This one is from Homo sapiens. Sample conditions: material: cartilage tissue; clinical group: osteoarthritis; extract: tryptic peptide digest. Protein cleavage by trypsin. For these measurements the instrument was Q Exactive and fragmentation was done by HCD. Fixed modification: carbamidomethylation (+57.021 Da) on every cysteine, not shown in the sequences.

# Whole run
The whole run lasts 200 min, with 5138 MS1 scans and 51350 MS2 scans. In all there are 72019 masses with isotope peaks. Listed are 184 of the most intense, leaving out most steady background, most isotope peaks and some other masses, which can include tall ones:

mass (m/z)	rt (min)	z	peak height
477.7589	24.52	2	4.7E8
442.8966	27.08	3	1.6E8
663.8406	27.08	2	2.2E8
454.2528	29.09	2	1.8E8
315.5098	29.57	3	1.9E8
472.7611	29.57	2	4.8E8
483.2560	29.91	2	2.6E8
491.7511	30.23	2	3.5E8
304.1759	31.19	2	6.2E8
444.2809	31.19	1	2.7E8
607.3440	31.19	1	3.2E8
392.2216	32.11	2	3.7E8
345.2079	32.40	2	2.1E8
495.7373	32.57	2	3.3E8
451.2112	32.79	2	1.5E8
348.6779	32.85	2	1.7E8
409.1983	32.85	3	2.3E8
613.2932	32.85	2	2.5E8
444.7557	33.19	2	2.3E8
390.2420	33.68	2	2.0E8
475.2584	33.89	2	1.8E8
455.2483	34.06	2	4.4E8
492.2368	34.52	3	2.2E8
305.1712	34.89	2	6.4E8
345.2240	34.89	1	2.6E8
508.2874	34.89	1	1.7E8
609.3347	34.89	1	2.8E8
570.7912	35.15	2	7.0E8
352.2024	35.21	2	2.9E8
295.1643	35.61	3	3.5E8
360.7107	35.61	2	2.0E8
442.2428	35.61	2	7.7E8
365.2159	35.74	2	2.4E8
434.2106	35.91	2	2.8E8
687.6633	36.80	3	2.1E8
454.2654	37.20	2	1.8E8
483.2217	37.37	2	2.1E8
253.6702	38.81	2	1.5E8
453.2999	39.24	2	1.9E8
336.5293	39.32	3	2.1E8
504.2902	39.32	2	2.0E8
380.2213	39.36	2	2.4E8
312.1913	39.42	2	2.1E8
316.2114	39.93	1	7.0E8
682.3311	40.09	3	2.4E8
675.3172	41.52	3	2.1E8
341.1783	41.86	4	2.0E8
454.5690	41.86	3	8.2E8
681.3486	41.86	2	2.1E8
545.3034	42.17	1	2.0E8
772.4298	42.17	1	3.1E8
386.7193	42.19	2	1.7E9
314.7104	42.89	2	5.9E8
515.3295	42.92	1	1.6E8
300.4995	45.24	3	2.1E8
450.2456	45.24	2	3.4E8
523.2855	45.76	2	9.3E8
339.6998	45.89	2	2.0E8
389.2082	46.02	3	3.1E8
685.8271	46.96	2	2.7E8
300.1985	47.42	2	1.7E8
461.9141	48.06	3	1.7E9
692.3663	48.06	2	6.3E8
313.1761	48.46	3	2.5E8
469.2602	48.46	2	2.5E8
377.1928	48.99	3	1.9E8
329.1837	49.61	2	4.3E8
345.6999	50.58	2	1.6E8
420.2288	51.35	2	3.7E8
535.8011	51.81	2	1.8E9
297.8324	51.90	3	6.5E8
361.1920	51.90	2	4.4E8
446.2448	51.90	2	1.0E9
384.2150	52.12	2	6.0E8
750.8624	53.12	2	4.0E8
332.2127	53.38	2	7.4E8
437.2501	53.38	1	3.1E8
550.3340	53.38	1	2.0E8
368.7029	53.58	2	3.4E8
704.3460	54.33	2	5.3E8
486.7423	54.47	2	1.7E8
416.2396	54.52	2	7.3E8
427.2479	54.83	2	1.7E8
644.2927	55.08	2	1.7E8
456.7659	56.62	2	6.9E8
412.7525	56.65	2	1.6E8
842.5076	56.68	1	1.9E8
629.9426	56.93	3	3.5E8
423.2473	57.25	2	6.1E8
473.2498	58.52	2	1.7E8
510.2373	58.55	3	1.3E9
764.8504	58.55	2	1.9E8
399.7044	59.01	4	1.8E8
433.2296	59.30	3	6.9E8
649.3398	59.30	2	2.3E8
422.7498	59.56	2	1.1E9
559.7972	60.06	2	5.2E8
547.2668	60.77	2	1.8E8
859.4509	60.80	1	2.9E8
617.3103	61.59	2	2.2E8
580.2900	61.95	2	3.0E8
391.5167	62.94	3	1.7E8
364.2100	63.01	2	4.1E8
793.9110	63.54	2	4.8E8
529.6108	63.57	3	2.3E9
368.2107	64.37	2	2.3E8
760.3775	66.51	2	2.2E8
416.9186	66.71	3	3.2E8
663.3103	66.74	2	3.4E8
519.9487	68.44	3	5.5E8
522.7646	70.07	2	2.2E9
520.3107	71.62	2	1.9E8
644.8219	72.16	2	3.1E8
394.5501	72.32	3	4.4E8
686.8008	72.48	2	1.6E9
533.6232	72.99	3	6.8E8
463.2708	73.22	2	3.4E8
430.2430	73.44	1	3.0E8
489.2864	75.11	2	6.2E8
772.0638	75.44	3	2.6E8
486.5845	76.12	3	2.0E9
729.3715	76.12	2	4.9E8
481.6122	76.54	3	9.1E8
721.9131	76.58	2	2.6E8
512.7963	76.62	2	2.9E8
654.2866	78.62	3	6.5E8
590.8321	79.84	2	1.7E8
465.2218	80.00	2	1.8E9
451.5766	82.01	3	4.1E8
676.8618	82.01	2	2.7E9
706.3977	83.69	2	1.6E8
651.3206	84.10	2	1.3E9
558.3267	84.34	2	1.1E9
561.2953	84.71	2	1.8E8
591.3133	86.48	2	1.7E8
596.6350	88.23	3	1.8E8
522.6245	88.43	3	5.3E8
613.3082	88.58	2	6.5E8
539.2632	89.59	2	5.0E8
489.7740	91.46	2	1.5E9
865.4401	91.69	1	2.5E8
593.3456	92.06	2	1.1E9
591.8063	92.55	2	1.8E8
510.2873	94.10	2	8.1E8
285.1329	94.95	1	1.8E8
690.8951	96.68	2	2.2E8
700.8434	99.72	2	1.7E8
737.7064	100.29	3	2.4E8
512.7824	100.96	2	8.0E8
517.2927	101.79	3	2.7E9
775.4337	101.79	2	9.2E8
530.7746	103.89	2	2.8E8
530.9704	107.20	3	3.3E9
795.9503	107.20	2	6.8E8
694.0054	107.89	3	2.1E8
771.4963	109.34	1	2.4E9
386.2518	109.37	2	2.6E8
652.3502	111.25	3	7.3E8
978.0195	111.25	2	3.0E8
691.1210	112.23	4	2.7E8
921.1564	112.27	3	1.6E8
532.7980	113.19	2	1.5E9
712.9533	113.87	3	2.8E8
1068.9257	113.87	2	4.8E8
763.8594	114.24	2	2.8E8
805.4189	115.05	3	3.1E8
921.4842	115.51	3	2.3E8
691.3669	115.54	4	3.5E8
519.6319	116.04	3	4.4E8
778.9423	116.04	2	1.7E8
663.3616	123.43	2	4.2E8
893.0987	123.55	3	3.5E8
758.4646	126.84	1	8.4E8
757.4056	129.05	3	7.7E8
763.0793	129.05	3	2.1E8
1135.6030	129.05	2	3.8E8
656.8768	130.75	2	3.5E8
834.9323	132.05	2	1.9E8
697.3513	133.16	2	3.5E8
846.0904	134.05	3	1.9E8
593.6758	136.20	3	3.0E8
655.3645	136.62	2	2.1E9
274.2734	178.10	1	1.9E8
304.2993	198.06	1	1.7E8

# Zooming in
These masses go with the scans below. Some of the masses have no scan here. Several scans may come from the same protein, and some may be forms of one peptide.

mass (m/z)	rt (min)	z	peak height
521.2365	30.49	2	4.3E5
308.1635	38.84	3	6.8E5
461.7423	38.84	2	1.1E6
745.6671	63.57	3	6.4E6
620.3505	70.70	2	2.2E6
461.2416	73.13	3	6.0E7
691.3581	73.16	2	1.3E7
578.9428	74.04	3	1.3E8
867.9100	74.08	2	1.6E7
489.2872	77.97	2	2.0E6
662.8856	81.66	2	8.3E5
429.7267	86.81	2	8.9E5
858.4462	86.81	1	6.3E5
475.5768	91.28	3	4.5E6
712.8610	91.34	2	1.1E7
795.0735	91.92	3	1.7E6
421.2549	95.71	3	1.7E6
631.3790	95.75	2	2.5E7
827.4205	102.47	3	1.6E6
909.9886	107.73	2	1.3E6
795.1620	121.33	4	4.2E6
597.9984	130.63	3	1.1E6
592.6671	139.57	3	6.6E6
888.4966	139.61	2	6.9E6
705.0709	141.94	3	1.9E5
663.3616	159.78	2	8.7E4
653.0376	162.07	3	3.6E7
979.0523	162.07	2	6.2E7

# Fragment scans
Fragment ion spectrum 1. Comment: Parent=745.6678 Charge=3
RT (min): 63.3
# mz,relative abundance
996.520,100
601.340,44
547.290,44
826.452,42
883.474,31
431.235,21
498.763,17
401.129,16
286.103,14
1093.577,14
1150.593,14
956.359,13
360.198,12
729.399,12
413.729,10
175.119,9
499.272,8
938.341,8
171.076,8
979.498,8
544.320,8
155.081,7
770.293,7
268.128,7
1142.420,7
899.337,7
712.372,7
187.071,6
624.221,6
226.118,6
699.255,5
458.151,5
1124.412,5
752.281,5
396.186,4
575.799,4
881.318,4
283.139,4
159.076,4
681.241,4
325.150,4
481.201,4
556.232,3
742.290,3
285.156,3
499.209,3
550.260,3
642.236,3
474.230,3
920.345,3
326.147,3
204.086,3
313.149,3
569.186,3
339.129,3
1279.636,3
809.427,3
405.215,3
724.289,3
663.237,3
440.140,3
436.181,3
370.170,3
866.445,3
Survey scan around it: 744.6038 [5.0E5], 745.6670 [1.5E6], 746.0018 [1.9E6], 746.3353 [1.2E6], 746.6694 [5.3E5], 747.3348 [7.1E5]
Peptide: not identified

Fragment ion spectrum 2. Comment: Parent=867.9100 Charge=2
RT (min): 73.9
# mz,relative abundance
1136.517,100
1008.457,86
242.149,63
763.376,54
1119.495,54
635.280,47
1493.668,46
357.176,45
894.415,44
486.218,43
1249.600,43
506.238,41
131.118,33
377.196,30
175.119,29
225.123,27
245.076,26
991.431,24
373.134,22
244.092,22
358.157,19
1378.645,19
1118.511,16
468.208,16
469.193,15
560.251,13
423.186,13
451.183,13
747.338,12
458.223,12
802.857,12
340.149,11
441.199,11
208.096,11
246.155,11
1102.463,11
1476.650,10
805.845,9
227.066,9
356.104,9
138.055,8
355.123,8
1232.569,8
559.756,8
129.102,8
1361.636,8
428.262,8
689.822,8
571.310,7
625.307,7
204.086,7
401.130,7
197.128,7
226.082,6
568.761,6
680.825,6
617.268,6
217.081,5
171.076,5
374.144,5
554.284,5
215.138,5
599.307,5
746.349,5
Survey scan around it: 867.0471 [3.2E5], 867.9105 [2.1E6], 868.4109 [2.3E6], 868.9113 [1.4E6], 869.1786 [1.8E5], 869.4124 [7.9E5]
Peptide: LQDEIQNMKEEMAR (0.99)
Ions assigned: {"y1": 175.12, "internal-DE-CO": 217.08, "b2-NH3": 225.12, "internal-DE-H2O": 227.07, "b2": 242.15, "internal-QD": 244.09, "internal-DE": 245.08, "y2": 246.16, "b3-NH3": 340.15, "internal-QDE-H2O": 355.12, "b3": 357.18, "internal-DEI": 358.16, "internal-QDE": 373.13, "y3": 377.20, "a4": 458.22, "b4-H2O": 468.21, "b4-NH3": 469.19, "b4": 486.22, "y4": 506.24, "y9-H2O++": 559.76, "y9-NH3++": 560.25, "y9++": 568.76, "a5": 571.31, "b5": 599.31, "y5-H2O": 617.27, "y10++": 625.31, "y5": 635.28, "y11-H2O++": 680.83, "y11++": 689.82, "y6-NH3": 746.35, "y12++": 747.34, "y6": 763.38, "y13-NH3++": 802.86, "y7": 894.42, "y8-NH3": 991.43, "y8": 1008.46, "y9-H2O": 1118.51, "y9-NH3": 1119.50, "y9": 1136.52, "y10-NH3": 1232.57, "y10": 1249.60, "y11": 1378.65, "y12-NH3": 1476.65, "y12": 1493.67}

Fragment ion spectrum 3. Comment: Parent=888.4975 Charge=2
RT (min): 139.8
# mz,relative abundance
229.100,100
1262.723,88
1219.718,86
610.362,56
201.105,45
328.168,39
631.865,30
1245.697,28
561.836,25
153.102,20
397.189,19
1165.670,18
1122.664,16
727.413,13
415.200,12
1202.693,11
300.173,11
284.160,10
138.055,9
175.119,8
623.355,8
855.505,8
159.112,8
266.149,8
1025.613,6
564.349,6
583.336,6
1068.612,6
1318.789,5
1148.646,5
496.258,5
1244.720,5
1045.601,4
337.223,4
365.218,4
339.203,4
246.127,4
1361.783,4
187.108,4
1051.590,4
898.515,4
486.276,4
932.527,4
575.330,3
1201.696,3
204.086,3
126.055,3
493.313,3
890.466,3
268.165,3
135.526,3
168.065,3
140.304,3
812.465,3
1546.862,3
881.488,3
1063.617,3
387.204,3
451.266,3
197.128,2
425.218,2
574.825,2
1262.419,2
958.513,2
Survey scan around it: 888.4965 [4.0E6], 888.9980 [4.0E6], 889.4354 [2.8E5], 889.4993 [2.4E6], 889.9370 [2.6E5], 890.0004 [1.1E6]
Peptide: SVPMVPPGIK[Carbamyl]YLYLR (0.90)
Ions assigned: {"a2": 159.11, "y1": 175.12, "b2": 187.11, "b3-H2O": 266.15, "internal-PGI": 268.17, "b3": 284.16, "internal-VPM": 328.17, "internal-PPGI": 365.22, "a4": 387.20, "b4-H2O": 397.19, "b4": 415.20, "internal-PMVP": 425.22, "y3": 451.27, "b5-H2O": 496.26, "y4": 564.35, "y9-NH3++": 574.83, "y9++": 583.34, "y10-NH3++": 623.36, "y10++": 631.87, "y5": 727.41, "y6-NH3": 881.49, "y6": 898.52, "y8-NH3": 1051.59, "y8": 1068.61, "y9-NH3": 1148.65, "y9": 1165.67, "y10-NH3": 1245.70, "y10": 1262.72, "y11": 1361.78}

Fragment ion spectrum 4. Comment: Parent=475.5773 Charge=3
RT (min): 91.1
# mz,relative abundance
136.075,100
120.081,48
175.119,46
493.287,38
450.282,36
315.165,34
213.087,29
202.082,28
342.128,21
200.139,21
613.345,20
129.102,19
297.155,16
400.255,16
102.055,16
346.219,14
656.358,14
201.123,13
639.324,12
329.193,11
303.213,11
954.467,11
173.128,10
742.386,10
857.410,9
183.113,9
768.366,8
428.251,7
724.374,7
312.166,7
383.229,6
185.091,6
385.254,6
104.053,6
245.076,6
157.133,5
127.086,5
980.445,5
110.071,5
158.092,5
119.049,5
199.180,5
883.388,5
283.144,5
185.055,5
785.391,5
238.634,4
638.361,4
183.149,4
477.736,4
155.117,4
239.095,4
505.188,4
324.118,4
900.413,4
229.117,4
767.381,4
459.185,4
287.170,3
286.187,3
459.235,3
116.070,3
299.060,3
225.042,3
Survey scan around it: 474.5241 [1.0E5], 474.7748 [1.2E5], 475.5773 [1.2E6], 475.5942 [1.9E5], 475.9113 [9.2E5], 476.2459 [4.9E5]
Peptide: none found

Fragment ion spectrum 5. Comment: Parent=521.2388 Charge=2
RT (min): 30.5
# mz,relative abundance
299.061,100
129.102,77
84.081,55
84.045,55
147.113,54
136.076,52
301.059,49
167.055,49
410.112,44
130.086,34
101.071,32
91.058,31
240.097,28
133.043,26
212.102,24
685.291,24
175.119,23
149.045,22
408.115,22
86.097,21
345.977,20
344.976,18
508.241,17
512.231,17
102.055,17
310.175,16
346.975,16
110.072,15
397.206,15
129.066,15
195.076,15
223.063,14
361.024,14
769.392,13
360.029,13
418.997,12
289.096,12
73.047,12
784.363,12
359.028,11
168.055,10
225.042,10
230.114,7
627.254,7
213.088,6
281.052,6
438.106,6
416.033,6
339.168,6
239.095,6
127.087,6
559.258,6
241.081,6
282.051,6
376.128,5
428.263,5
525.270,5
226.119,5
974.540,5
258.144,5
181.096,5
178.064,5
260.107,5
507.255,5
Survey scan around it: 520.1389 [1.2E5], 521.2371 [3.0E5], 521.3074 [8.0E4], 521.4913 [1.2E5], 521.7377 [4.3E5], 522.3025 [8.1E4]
Peptide: QEVCQSYK (0.99)
Ions assigned: {"immonium E-H2O": 84.05, "immonium K-NH3": 84.08, "a1": 101.07, "immonium E": 102.06, "y1-H2O": 129.10, "y1-NH3": 130.09, "immonium C(cam)": 133.04, "immonium Y": 136.08, "y1": 147.11, "a2": 230.11, "b2-H2O": 240.10, "b2-NH3": 241.08, "y2": 310.18, "b3-H2O": 339.17, "internal-CQS": 376.13, "y3": 397.21, "y4-H2O": 507.26, "y4-NH3": 508.24, "precursor-H2O++": 512.23, "y4": 525.27, "b5-H2O": 627.25, "y5": 685.29, "y6": 784.36}

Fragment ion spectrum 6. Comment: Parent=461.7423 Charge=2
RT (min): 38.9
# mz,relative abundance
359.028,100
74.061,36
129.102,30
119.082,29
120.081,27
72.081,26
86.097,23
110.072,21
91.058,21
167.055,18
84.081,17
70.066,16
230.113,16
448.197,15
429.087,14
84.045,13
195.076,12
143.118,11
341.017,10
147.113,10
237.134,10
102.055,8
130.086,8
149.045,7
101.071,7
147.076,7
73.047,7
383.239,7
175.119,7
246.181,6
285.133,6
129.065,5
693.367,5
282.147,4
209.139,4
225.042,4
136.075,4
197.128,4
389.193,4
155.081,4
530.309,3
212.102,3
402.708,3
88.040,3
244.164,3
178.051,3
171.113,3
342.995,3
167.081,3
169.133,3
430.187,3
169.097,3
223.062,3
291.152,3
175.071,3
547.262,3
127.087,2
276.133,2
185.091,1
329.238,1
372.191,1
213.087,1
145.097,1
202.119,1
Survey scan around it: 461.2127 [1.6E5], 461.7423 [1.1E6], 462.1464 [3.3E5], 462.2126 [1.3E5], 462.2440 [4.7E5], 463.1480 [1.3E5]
Peptide: TQYFHVK (0.99)
Ions assigned: {"immonium V": 72.08, "a1": 74.06, "immonium Q-NH3": 84.05, "immonium K-NH3": 84.08, "immonium Q": 101.07, "immonium H": 110.07, "immonium F": 120.08, "y1-H2O": 129.10, "y1-NH3": 130.09, "immonium Y": 136.08, "y1": 147.11, "a2": 202.12, "b2-H2O": 212.10, "b2-NH3": 213.09, "b2": 230.11, "y2": 246.18, "y3": 383.24, "y6-NH3++": 402.71, "internal-YFH": 448.20, "y4": 530.31, "internal-YFHV": 547.26, "y5": 693.37}

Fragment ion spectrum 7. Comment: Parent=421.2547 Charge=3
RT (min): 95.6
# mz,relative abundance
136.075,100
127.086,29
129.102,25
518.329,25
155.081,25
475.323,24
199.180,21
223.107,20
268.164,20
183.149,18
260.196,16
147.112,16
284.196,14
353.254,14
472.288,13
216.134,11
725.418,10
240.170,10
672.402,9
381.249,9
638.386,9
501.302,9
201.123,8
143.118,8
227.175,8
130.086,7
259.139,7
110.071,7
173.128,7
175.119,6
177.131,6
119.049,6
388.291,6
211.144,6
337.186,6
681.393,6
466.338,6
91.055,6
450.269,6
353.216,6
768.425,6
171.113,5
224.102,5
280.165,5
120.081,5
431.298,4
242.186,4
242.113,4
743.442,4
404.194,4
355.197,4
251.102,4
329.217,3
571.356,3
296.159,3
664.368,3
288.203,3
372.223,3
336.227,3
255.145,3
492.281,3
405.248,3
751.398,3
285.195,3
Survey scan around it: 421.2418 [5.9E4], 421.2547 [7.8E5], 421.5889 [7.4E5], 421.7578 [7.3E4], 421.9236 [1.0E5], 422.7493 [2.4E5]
Peptide: ILGPLSYSK[Carbamyl]IK (0.90)
Ions assigned: {"y1-H2O": 129.10, "y1-NH3": 130.09, "immonium Y": 136.08, "y1": 147.11, "a2": 199.18, "b2": 227.18, "y2-H2O": 242.19, "y2": 260.20, "internal-LGP": 268.16, "b3": 284.20, "a4": 353.25, "internal-GPLS": 355.20, "internal-SK[Carbamyl]I": 372.22, "b4": 381.25, "y3": 431.30, "y4-NH3": 501.30, "y4": 518.33, "y5-NH3": 664.37, "y5": 681.39, "y6-NH3": 751.40, "y6": 768.43}

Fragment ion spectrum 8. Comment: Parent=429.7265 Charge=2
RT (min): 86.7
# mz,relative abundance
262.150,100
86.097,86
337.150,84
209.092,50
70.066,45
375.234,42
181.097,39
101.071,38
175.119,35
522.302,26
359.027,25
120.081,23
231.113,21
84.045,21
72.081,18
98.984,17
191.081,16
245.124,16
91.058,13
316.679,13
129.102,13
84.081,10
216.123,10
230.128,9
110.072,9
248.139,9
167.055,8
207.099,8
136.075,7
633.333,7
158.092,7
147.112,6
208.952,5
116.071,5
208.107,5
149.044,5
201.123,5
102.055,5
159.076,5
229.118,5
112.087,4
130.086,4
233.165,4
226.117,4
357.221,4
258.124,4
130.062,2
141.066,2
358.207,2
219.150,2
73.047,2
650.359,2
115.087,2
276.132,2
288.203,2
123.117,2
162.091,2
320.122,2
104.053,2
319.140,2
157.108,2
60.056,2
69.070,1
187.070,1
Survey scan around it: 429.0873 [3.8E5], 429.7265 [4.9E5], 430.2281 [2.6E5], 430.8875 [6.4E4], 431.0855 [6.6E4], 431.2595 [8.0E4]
Peptide: [Gln->pyro-Glu]-QPQFISR (0.99)
Ions assigned: {"immonium P": 70.07, "a1": 84.05, "immonium L/I": 86.10, "immonium Q": 101.07, "immonium R-NH3": 112.09, "immonium F": 120.08, "y1-H2O": 157.11, "y1-NH3": 158.09, "y1": 175.12, "a2": 181.10, "b2-H2O": 191.08, "internal-IS": 201.12, "b2": 209.09, "internal-PQ": 226.12, "y2-NH3": 245.12, "internal-QF-CO": 248.14, "y2": 262.15, "internal-QF": 276.13, "y5-H2O++": 316.68, "b3-H2O": 319.14, "b3-NH3": 320.12, "b3": 337.15, "y3-H2O": 357.22, "y3-NH3": 358.21, "y3": 375.23, "y4": 522.30, "y5-NH3": 633.33, "y5": 650.36}

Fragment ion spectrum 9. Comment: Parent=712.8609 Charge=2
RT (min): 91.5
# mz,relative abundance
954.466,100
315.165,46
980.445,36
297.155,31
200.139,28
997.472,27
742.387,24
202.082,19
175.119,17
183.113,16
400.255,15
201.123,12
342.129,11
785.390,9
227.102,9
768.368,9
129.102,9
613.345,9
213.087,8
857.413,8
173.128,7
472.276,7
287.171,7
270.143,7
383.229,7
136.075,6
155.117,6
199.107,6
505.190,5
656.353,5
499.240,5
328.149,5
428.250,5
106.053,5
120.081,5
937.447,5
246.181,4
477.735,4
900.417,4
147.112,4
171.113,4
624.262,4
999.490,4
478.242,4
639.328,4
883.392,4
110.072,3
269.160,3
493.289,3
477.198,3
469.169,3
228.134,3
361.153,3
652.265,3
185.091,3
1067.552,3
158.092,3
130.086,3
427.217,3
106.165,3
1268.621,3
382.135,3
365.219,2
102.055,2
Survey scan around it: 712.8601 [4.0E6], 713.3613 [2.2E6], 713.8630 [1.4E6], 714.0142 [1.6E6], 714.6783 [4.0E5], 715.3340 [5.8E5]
Peptide: ISNIPDEYFK[Carbamyl]R (0.90)
Ions assigned: {"immonium E": 102.06, "immonium F": 120.08, "immonium Y": 136.08, "y1-NH3": 158.09, "a2": 173.13, "y1": 175.12, "b2-H2O": 183.11, "internal-PD-CO": 185.09, "internal-NI-CO": 200.14, "b2": 201.12, "internal-SN": 202.08, "internal-PD": 213.09, "internal-NI": 228.13, "a3": 287.17, "b3-H2O": 297.16, "b3": 315.17, "internal-PDE": 342.13, "a4": 400.26, "b4": 428.25, "y3": 493.29, "y7++": 499.24, "internal-PDEY": 505.19, "y4-NH3": 639.33, "internal-PDEYF": 652.27, "y4": 656.35, "y5-NH3": 768.37, "y5": 785.39, "y6-NH3": 883.39, "y6": 900.42, "y7-NH3": 980.45, "y7": 997.47}

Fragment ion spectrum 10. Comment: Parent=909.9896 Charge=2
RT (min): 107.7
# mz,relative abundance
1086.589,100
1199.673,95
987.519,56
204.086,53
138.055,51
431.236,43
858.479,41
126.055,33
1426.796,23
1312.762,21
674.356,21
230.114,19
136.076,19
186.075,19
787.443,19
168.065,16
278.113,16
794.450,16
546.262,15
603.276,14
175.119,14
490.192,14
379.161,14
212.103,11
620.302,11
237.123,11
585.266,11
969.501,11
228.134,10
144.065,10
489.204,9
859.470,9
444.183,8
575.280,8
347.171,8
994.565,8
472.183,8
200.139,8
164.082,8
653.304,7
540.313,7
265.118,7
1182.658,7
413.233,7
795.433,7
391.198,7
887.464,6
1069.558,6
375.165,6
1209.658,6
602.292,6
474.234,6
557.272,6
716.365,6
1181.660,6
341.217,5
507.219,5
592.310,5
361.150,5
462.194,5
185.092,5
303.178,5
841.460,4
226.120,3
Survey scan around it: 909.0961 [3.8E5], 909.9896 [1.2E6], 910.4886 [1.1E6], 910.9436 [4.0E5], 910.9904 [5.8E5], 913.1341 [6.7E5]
Peptide: unknown

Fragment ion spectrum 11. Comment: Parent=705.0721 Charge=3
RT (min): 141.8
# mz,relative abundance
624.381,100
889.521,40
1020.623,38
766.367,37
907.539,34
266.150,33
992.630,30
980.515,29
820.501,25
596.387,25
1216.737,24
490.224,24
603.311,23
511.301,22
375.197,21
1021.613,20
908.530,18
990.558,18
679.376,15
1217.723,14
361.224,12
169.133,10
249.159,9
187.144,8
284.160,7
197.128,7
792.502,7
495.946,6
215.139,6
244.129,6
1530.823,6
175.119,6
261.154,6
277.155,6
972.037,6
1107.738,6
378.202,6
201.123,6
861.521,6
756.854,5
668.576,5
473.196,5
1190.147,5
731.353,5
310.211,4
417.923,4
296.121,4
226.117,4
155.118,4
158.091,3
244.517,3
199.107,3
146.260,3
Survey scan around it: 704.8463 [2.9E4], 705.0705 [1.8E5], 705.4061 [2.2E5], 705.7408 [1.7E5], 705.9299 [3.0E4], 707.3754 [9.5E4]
Peptide: RLPSGLPVSLLTLYLDNNK (0.99)
Ions assigned: {"internal-PV-CO": 169.13, "b3-H2O++": 175.12, "internal-LT-CO": 187.14, "internal-PV": 197.13, "internal-SL": 201.12, "internal-LT": 215.14, "y2-NH3": 244.13, "internal-LY-CO": 249.16, "y2": 261.15, "internal-PVS-H2O": 266.15, "internal-LY": 277.16, "internal-PVS": 284.16, "internal-LPV": 310.21, "b7++": 361.22, "y3": 375.20, "internal-TLY": 378.20, "y4-NH3": 473.20, "y4": 490.22, "b5": 511.30, "a6": 596.39, "y5": 603.31, "b6": 624.38, "y6": 766.37, "b8": 820.50, "b9-H2O": 889.52, "b9": 907.54, "y8": 980.52, "a10": 992.63, "b10": 1020.62, "b12-H2O": 1216.74, "b12-NH3": 1217.72}

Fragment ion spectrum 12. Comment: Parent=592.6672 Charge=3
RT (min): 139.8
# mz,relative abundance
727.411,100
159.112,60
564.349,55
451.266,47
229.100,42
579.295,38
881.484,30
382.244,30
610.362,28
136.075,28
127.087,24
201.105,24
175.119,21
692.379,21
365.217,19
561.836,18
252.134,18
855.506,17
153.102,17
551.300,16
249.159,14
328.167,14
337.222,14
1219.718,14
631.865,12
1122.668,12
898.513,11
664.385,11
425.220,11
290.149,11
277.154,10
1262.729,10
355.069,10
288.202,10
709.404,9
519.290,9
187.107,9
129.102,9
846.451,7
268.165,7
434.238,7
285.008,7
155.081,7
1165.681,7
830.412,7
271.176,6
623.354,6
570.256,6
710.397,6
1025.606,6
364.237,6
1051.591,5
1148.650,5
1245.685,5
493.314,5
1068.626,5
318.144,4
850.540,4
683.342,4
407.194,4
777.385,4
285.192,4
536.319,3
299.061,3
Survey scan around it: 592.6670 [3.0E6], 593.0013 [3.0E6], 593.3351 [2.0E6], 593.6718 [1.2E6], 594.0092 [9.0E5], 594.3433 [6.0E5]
The same neutral mass as scan 3, in a different charge state and at about the same time. Recurring here: that scan's y3, y4, y5, y6, y8, y9, y10 and y10++.
Peptide: SVPMVPPGIK[Carbamyl]YLYLR (0.55); else [Carbamyl]-SVPMVPPGIKYLYLR (0.25)
Ions assigned (first sequence): {"internal-PG-CO": 127.09, "immonium Y": 136.08, "internal-PG": 155.08, "a2": 159.11, "y1": 175.12, "b2": 187.11, "internal-PM-CO": 201.11, "internal-PM": 229.10, "internal-YL-CO": 249.16, "internal-PPG": 252.13, "internal-PGI": 268.17, "y2-NH3": 271.18, "internal-YL": 277.15, "internal-IK[Carbamyl]": 285.19, "y2": 288.20, "internal-VPM": 328.17, "internal-PPGI": 365.22, "internal-PMVP": 425.22, "y3-NH3": 434.24, "y3": 451.27, "internal-PPGIK[Carbamyl]": 536.32, "y4": 564.35, "internal-PMVPPG": 579.30, "y10-NH3++": 623.35, "y10++": 631.87, "y5": 727.41, "y6-NH3": 881.48, "y6": 898.51, "y8-NH3": 1051.59, "y8": 1068.63, "y9-NH3": 1148.65, "y9": 1165.68, "y10": 1262.73}

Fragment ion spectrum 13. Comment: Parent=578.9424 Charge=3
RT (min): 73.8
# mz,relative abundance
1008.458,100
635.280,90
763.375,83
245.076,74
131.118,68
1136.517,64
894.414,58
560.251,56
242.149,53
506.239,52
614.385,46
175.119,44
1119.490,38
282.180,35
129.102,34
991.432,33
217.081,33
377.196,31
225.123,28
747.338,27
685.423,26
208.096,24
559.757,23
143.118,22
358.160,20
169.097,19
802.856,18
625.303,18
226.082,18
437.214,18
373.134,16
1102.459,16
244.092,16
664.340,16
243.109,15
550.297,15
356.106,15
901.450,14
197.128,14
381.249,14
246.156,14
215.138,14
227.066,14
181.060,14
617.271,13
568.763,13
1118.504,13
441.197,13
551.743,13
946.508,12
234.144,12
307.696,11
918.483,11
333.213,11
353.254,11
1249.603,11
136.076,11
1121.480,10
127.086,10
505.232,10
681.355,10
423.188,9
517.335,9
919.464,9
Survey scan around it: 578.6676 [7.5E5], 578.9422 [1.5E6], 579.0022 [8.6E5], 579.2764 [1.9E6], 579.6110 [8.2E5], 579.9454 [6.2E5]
The same neutral mass as scan 2, at another charge and at about the same time. The peaks in common include that scan's y6, y7, y8, y9, y9++, y10, y10++ and y12++.
Peptide: LQDEIQNMKEEMAR (0.99)
Ions assigned: {"y1": 175.12, "internal-DE-CO": 217.08, "b2-NH3": 225.12, "internal-DE-H2O": 227.07, "b2": 242.15, "internal-QN": 243.11, "internal-QD": 244.09, "internal-DE": 245.08, "y2": 246.16, "internal-DEI": 358.16, "internal-QDE": 373.13, "y3": 377.20, "y4": 506.24, "y9-H2O++": 559.76, "y9-NH3++": 560.25, "y9++": 568.76, "y5-H2O": 617.27, "y10++": 625.30, "y5": 635.28, "y12++": 747.34, "y6": 763.38, "y13-NH3++": 802.86, "y7": 894.41, "y8-NH3": 991.43, "y8": 1008.46, "y9-H2O": 1118.50, "y9-NH3": 1119.49, "y9": 1136.52, "y10": 1249.60}

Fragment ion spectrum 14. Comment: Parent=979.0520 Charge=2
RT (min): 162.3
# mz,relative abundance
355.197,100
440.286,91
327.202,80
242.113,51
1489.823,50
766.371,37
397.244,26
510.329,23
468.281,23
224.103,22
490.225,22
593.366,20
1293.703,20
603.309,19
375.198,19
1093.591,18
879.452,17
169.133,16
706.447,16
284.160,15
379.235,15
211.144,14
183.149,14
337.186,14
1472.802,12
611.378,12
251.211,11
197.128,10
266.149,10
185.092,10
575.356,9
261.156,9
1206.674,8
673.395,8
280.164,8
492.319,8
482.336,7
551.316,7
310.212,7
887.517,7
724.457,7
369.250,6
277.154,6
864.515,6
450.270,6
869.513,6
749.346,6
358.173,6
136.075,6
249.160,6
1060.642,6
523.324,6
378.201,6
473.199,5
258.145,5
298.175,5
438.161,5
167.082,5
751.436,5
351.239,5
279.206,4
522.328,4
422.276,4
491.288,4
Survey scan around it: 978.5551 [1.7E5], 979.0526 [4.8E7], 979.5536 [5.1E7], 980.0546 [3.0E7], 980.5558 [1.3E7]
Compared with scan 11, the neutral mass is about 156.11 Da lighter. Recurring here: scan 11's y2, y3, y4, y5 and y6. Shifted by that mass: scan 11's b5 to 355.20 (b4 here), b6 to 468.28 (b5 here), b9 to 751.44 (b8 here), b10 to 864.52 (b9 here).
Peptide: LPSGLPVSLLTLYLDNNK (0.99)
Ions assigned: {"immonium Y": 136.08, "internal-PS-H2O": 167.08, "internal-PV-CO": 169.13, "a2": 183.15, "internal-PS": 185.09, "internal-PV": 197.13, "b2": 211.14, "internal-PSG-H2O": 224.10, "internal-PSG": 242.11, "internal-LY-CO": 249.16, "internal-SGL": 258.15, "y2": 261.16, "internal-PVS-H2O": 266.15, "internal-LY": 277.15, "b3-H2O": 280.16, "internal-PVS": 284.16, "b3": 298.18, "internal-LPV": 310.21, "a4": 327.20, "b4-H2O": 337.19, "b4": 355.20, "y3-NH3": 358.17, "y3": 375.20, "internal-TLY": 378.20, "internal-LPVS": 397.24, "a5": 440.29, "b5-H2O": 450.27, "b5": 468.28, "y4-NH3": 473.20, "y4": 490.23, "internal-LTLY": 491.29, "internal-PVSLL": 510.33, "internal-PSGLPV": 551.32, "y5": 603.31, "internal-PVSLLT": 611.38, "y6-NH3": 749.35, "b8": 751.44, "y6": 766.37, "b9": 864.52, "y7": 879.45, "b11-H2O": 1060.64, "y9": 1093.59, "y10": 1206.67, "y11": 1293.70, "y13-NH3": 1472.80, "y13": 1489.82}

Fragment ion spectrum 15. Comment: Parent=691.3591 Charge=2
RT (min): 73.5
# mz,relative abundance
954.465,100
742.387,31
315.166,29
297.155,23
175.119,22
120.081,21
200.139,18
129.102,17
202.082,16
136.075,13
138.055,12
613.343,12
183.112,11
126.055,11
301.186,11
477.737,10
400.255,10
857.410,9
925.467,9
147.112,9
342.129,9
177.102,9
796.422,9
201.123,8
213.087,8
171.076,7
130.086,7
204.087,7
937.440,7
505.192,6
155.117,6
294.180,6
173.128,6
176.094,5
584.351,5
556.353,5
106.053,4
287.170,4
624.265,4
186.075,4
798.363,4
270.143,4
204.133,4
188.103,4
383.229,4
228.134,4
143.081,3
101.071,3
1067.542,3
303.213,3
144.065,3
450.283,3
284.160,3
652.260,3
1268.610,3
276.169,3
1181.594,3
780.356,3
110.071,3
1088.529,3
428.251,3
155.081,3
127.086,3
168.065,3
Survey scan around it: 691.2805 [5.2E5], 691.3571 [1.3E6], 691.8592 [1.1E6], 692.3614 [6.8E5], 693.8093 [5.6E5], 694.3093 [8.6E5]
Relative to scan 9, the neutral mass is about 43.00 Da lighter. Recurring here: scan 9's b2, b3, b4 and y1. Shifted by that mass: scan 9's y3 to 450.28, y4 to 613.34, y5 to 742.39, y6 to 857.41, y7 to 954.47.
Peptide: ISNIPDEYFKR (0.99)
Ions assigned: {"immonium F": 120.08, "immonium Y": 136.08, "a2": 173.13, "y1": 175.12, "b2-H2O": 183.11, "internal-NI-CO": 200.14, "b2": 201.12, "internal-SN": 202.08, "internal-PD": 213.09, "internal-NI": 228.13, "internal-FK": 276.17, "a3": 287.17, "b3-H2O": 297.16, "y2": 303.21, "b3": 315.17, "internal-PDE": 342.13, "a4": 400.26, "b4": 428.25, "y3": 450.28, "y7++": 477.74, "internal-PDEY": 505.19, "y4": 613.34, "internal-PDEYF": 652.26, "y5": 742.39, "internal-PDEYFK": 780.36, "y6": 857.41, "y7-NH3": 937.44, "y7": 954.47, "y8": 1067.54, "y9": 1181.59}

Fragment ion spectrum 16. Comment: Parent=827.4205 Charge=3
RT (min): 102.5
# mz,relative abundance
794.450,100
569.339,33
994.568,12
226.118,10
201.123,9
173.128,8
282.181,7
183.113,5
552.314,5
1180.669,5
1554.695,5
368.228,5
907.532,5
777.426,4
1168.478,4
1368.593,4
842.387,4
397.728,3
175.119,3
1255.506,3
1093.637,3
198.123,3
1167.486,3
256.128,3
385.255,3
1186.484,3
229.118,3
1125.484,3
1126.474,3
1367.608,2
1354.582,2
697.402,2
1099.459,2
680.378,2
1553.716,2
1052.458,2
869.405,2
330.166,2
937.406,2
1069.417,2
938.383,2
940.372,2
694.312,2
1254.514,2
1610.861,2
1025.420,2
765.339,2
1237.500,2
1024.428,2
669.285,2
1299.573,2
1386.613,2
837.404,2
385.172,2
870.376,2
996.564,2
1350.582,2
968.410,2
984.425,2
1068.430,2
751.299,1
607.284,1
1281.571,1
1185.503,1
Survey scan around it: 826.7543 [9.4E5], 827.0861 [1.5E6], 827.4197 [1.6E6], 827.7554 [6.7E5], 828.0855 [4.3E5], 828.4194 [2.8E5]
Peptide: not identified

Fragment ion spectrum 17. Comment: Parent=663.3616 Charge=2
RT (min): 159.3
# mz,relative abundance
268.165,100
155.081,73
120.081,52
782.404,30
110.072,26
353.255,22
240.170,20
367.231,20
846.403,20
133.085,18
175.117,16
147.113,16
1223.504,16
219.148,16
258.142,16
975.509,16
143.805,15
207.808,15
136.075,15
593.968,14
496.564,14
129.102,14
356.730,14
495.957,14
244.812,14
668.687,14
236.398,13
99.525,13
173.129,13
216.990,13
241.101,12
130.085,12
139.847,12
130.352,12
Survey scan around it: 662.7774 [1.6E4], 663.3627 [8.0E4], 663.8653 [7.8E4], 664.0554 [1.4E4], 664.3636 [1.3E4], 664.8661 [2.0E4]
Peptide: none found

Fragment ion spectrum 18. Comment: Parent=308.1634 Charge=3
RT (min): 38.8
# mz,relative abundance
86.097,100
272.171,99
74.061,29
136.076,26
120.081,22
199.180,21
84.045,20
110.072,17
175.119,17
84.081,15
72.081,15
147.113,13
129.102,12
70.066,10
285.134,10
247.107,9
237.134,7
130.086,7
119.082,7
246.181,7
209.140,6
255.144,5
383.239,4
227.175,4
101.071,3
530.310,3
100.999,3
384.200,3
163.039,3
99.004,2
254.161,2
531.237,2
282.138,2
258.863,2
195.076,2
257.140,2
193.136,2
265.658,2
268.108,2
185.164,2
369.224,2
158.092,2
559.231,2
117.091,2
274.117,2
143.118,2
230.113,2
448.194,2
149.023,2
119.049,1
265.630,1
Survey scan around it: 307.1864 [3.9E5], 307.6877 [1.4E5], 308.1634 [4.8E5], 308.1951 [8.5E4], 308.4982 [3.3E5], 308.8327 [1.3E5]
The same neutral mass as scan 6, at another charge and at about the same time. Shared peaks include that scan's b2, y1, y2, y3 and y4.
Peptide: TQYFHVK (0.99)
Ions assigned: {"immonium V": 72.08, "y1++": 74.06, "immonium Q-NH3": 84.05, "immonium K-NH3": 84.08, "immonium Q": 101.07, "immonium H": 110.07, "immonium F": 120.08, "y1-H2O": 129.10, "y1-NH3": 130.09, "immonium Y": 136.08, "y1": 147.11, "b2": 230.11, "y2": 246.18, "y4++": 265.66, "y3": 383.24, "internal-FHV": 384.20, "y4": 530.31}

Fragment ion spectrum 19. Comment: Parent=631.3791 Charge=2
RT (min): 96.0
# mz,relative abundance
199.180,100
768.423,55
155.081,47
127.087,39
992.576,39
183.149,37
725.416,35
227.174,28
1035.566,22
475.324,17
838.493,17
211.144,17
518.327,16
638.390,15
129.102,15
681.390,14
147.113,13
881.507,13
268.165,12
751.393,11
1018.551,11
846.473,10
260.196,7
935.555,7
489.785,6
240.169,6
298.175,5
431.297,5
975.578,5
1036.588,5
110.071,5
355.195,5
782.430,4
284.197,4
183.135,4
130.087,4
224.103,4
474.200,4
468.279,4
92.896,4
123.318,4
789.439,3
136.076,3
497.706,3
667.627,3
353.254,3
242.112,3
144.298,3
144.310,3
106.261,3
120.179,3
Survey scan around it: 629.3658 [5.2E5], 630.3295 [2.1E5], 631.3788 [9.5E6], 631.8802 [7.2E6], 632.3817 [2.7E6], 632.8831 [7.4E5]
Same neutral mass as scan 7, at another charge and at about the same time. The peaks in common include that scan's b2, b3, y1, y2, y3, y4, y5 and y6.
Peptide: ILGPLSYSK[Carbamyl]IK (0.90)
Ions assigned: {"internal-GP-CO": 127.09, "y1-H2O": 129.10, "y1-NH3": 130.09, "immonium Y": 136.08, "y1": 147.11, "internal-GP": 155.08, "internal-PL-CO": 183.15, "a2": 199.18, "internal-PL": 211.14, "b2": 227.17, "y2": 260.20, "internal-LGP": 268.17, "b3": 284.20, "internal-PLS": 298.18, "internal-GPLS": 355.20, "y3": 431.30, "y8++": 489.79, "y4": 518.33, "y5": 681.39, "y6-NH3": 751.39, "y6": 768.42, "y7": 881.51, "y9-NH3": 1018.55}

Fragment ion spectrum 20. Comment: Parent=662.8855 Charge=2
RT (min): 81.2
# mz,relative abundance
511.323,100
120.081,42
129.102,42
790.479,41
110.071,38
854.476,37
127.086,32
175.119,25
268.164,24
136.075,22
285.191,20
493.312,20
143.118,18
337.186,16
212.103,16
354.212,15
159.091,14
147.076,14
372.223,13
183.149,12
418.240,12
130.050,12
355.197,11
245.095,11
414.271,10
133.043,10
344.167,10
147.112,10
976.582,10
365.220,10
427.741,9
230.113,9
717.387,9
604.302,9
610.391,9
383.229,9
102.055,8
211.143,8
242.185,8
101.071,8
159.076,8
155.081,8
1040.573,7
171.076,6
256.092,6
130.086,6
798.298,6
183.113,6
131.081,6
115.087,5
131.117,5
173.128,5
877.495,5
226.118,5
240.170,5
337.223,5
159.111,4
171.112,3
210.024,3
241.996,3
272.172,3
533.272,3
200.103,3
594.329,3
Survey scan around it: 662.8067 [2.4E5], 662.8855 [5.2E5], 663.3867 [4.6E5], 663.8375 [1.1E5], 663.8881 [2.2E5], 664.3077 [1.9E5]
Peptide: LK[Carbamyl]SVPM[Oxidation]VPPGIK (0.90)
Ions assigned: {"y1-H2O": 129.10, "y1-NH3": 130.09, "y1": 147.11, "y2-H2O": 242.19, "b2-NH3": 268.16, "b2": 285.19, "b3-H2O": 354.21, "b3-NH3": 355.20, "internal-PPGI": 365.22, "b3": 372.22, "y4": 414.27, "y8++": 427.74, "y5": 511.32, "y6": 610.39, "y8-CH4SO": 790.48, "y8": 854.48, "y10-CH4SO": 976.58, "y10": 1040.57}

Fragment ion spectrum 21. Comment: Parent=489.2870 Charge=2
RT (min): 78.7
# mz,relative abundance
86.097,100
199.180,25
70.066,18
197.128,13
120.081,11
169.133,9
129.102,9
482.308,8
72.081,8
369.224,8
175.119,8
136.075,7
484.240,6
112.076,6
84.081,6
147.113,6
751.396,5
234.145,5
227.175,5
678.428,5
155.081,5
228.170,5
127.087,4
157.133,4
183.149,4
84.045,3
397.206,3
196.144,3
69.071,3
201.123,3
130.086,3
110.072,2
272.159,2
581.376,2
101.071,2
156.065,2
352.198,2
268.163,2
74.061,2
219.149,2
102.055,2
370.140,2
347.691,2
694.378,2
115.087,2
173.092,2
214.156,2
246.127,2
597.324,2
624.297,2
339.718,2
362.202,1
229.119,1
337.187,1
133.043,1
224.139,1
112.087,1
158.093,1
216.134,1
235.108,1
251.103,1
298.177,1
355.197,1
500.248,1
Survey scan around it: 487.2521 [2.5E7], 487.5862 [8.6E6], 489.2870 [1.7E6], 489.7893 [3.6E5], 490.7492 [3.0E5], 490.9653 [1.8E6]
Relative to scan 7, the neutral mass is about 284.18 Da lighter. Recurring here: that scan's b2 and y1. Shifted by that mass: scan 7's y4 to 234.15 (y2 here), y5 to 397.21 (y3 here), y6 to 484.24 (y4 here).
Peptide: ILGPLSYSK (0.99)
Ions assigned: {"immonium P": 70.07, "immonium K-NH3": 84.08, "immonium L/I": 86.10, "internal-GP-CO": 127.09, "y1-H2O": 129.10, "y1-NH3": 130.09, "immonium Y": 136.08, "y1": 147.11, "internal-GP": 155.08, "a2": 199.18, "internal-LS": 201.12, "y2-H2O": 216.13, "b2": 227.18, "y2": 234.15, "internal-SY": 251.10, "internal-LGP": 268.16, "internal-PLS": 298.18, "y6++": 347.69, "internal-GPLS": 355.20, "y3": 397.21, "y4": 484.24, "y5": 597.32, "y6": 694.38, "y7": 751.40}

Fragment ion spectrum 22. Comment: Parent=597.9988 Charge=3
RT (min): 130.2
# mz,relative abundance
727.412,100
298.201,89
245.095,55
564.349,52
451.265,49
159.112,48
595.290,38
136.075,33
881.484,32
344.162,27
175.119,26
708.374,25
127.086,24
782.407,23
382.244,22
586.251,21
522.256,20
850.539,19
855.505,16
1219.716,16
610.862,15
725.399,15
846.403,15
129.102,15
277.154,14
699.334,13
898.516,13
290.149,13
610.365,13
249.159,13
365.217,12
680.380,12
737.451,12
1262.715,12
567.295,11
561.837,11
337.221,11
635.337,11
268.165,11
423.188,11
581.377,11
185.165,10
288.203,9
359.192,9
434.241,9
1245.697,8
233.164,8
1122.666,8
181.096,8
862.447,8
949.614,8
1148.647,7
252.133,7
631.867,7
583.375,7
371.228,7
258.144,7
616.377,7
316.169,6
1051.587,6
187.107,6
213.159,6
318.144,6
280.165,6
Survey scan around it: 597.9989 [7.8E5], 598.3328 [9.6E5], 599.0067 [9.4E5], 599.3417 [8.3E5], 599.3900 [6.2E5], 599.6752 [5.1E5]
Peptide: unknown

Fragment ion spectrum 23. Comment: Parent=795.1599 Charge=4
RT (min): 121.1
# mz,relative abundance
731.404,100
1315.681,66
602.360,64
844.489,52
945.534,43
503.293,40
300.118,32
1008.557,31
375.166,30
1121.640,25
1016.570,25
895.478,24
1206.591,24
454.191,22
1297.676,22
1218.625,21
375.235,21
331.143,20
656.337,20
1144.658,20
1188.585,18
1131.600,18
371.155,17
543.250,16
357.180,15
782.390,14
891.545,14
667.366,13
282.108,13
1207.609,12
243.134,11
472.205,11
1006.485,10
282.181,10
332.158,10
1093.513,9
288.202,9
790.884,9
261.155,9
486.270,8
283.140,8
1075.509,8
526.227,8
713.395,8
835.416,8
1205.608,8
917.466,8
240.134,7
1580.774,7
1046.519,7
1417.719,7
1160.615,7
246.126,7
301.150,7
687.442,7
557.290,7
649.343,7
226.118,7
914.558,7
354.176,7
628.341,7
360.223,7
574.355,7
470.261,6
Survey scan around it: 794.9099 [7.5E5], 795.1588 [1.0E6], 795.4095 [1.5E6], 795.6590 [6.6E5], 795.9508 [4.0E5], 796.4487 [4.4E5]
Peptide: no confident match
Seems to contain ions of: VNSAYQDKVSLPNYPAIPSDATLEVQSLR/4 at m/z 794.66, with y2 288.20, b3 301.15, y3 375.24, y4 503.29, y5 602.36, y6 731.40, y7 844.49, y8 945.53, y9 1016.57, y10 1131.60, b11 1205.61, y11 1218.63, y12 1315.68

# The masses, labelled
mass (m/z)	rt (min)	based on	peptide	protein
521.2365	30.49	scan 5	QEVCQSYK	ANXA6
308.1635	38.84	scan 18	TQYFHVK	MNDA
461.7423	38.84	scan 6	TQYFHVK	MNDA
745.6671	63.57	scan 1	unknown	-
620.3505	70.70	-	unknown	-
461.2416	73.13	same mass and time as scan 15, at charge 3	ISNIPDEYFKR	LUM
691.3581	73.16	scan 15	ISNIPDEYFKR	LUM
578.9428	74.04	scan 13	LQDEIQNMKEEMAR	VIM
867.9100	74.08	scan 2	LQDEIQNMKEEMAR	VIM
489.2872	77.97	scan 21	ILGPLSYSK	LUM
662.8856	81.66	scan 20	LK[Carbamyl]SVPM[Oxidation]VPPGIK	LUM
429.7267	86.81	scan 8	[Gln->pyro-Glu]-QPQFISR	VTN (or a close relative)
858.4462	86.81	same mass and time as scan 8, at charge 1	[Gln->pyro-Glu]-QPQFISR	VTN (or a close relative)
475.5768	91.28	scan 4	unknown	-
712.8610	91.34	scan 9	ISNIPDEYFK[Carbamyl]R	LUM
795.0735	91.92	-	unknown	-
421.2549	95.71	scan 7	ILGPLSYSK[Carbamyl]IK	LUM
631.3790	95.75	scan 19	ILGPLSYSK[Carbamyl]IK	LUM
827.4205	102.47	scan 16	unknown	-
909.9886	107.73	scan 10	unknown	-
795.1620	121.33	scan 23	unknown	-
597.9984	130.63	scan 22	unknown	-
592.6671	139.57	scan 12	SVPMVPPGIK[Carbamyl]YLYLR (uncertain)	LUM, if the peptide is right
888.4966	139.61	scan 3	SVPMVPPGIK[Carbamyl]YLYLR	LUM
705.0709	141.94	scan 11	RLPSGLPVSLLTLYLDNNK	LUM
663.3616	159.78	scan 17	unknown	-
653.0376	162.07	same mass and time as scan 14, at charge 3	LPSGLPVSLLTLYLDNNK	LUM
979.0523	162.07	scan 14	LPSGLPVSLLTLYLDNNK	LUM

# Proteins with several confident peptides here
- Scans 3, 7, 9, 11, 14, 15, 19, 20 and 21: 7 peptides of Lumican (LUM, P51884). These scans cover residues 58-74, 198-227 and 297-307 of its 338 residues. Scan 12 may belong here too.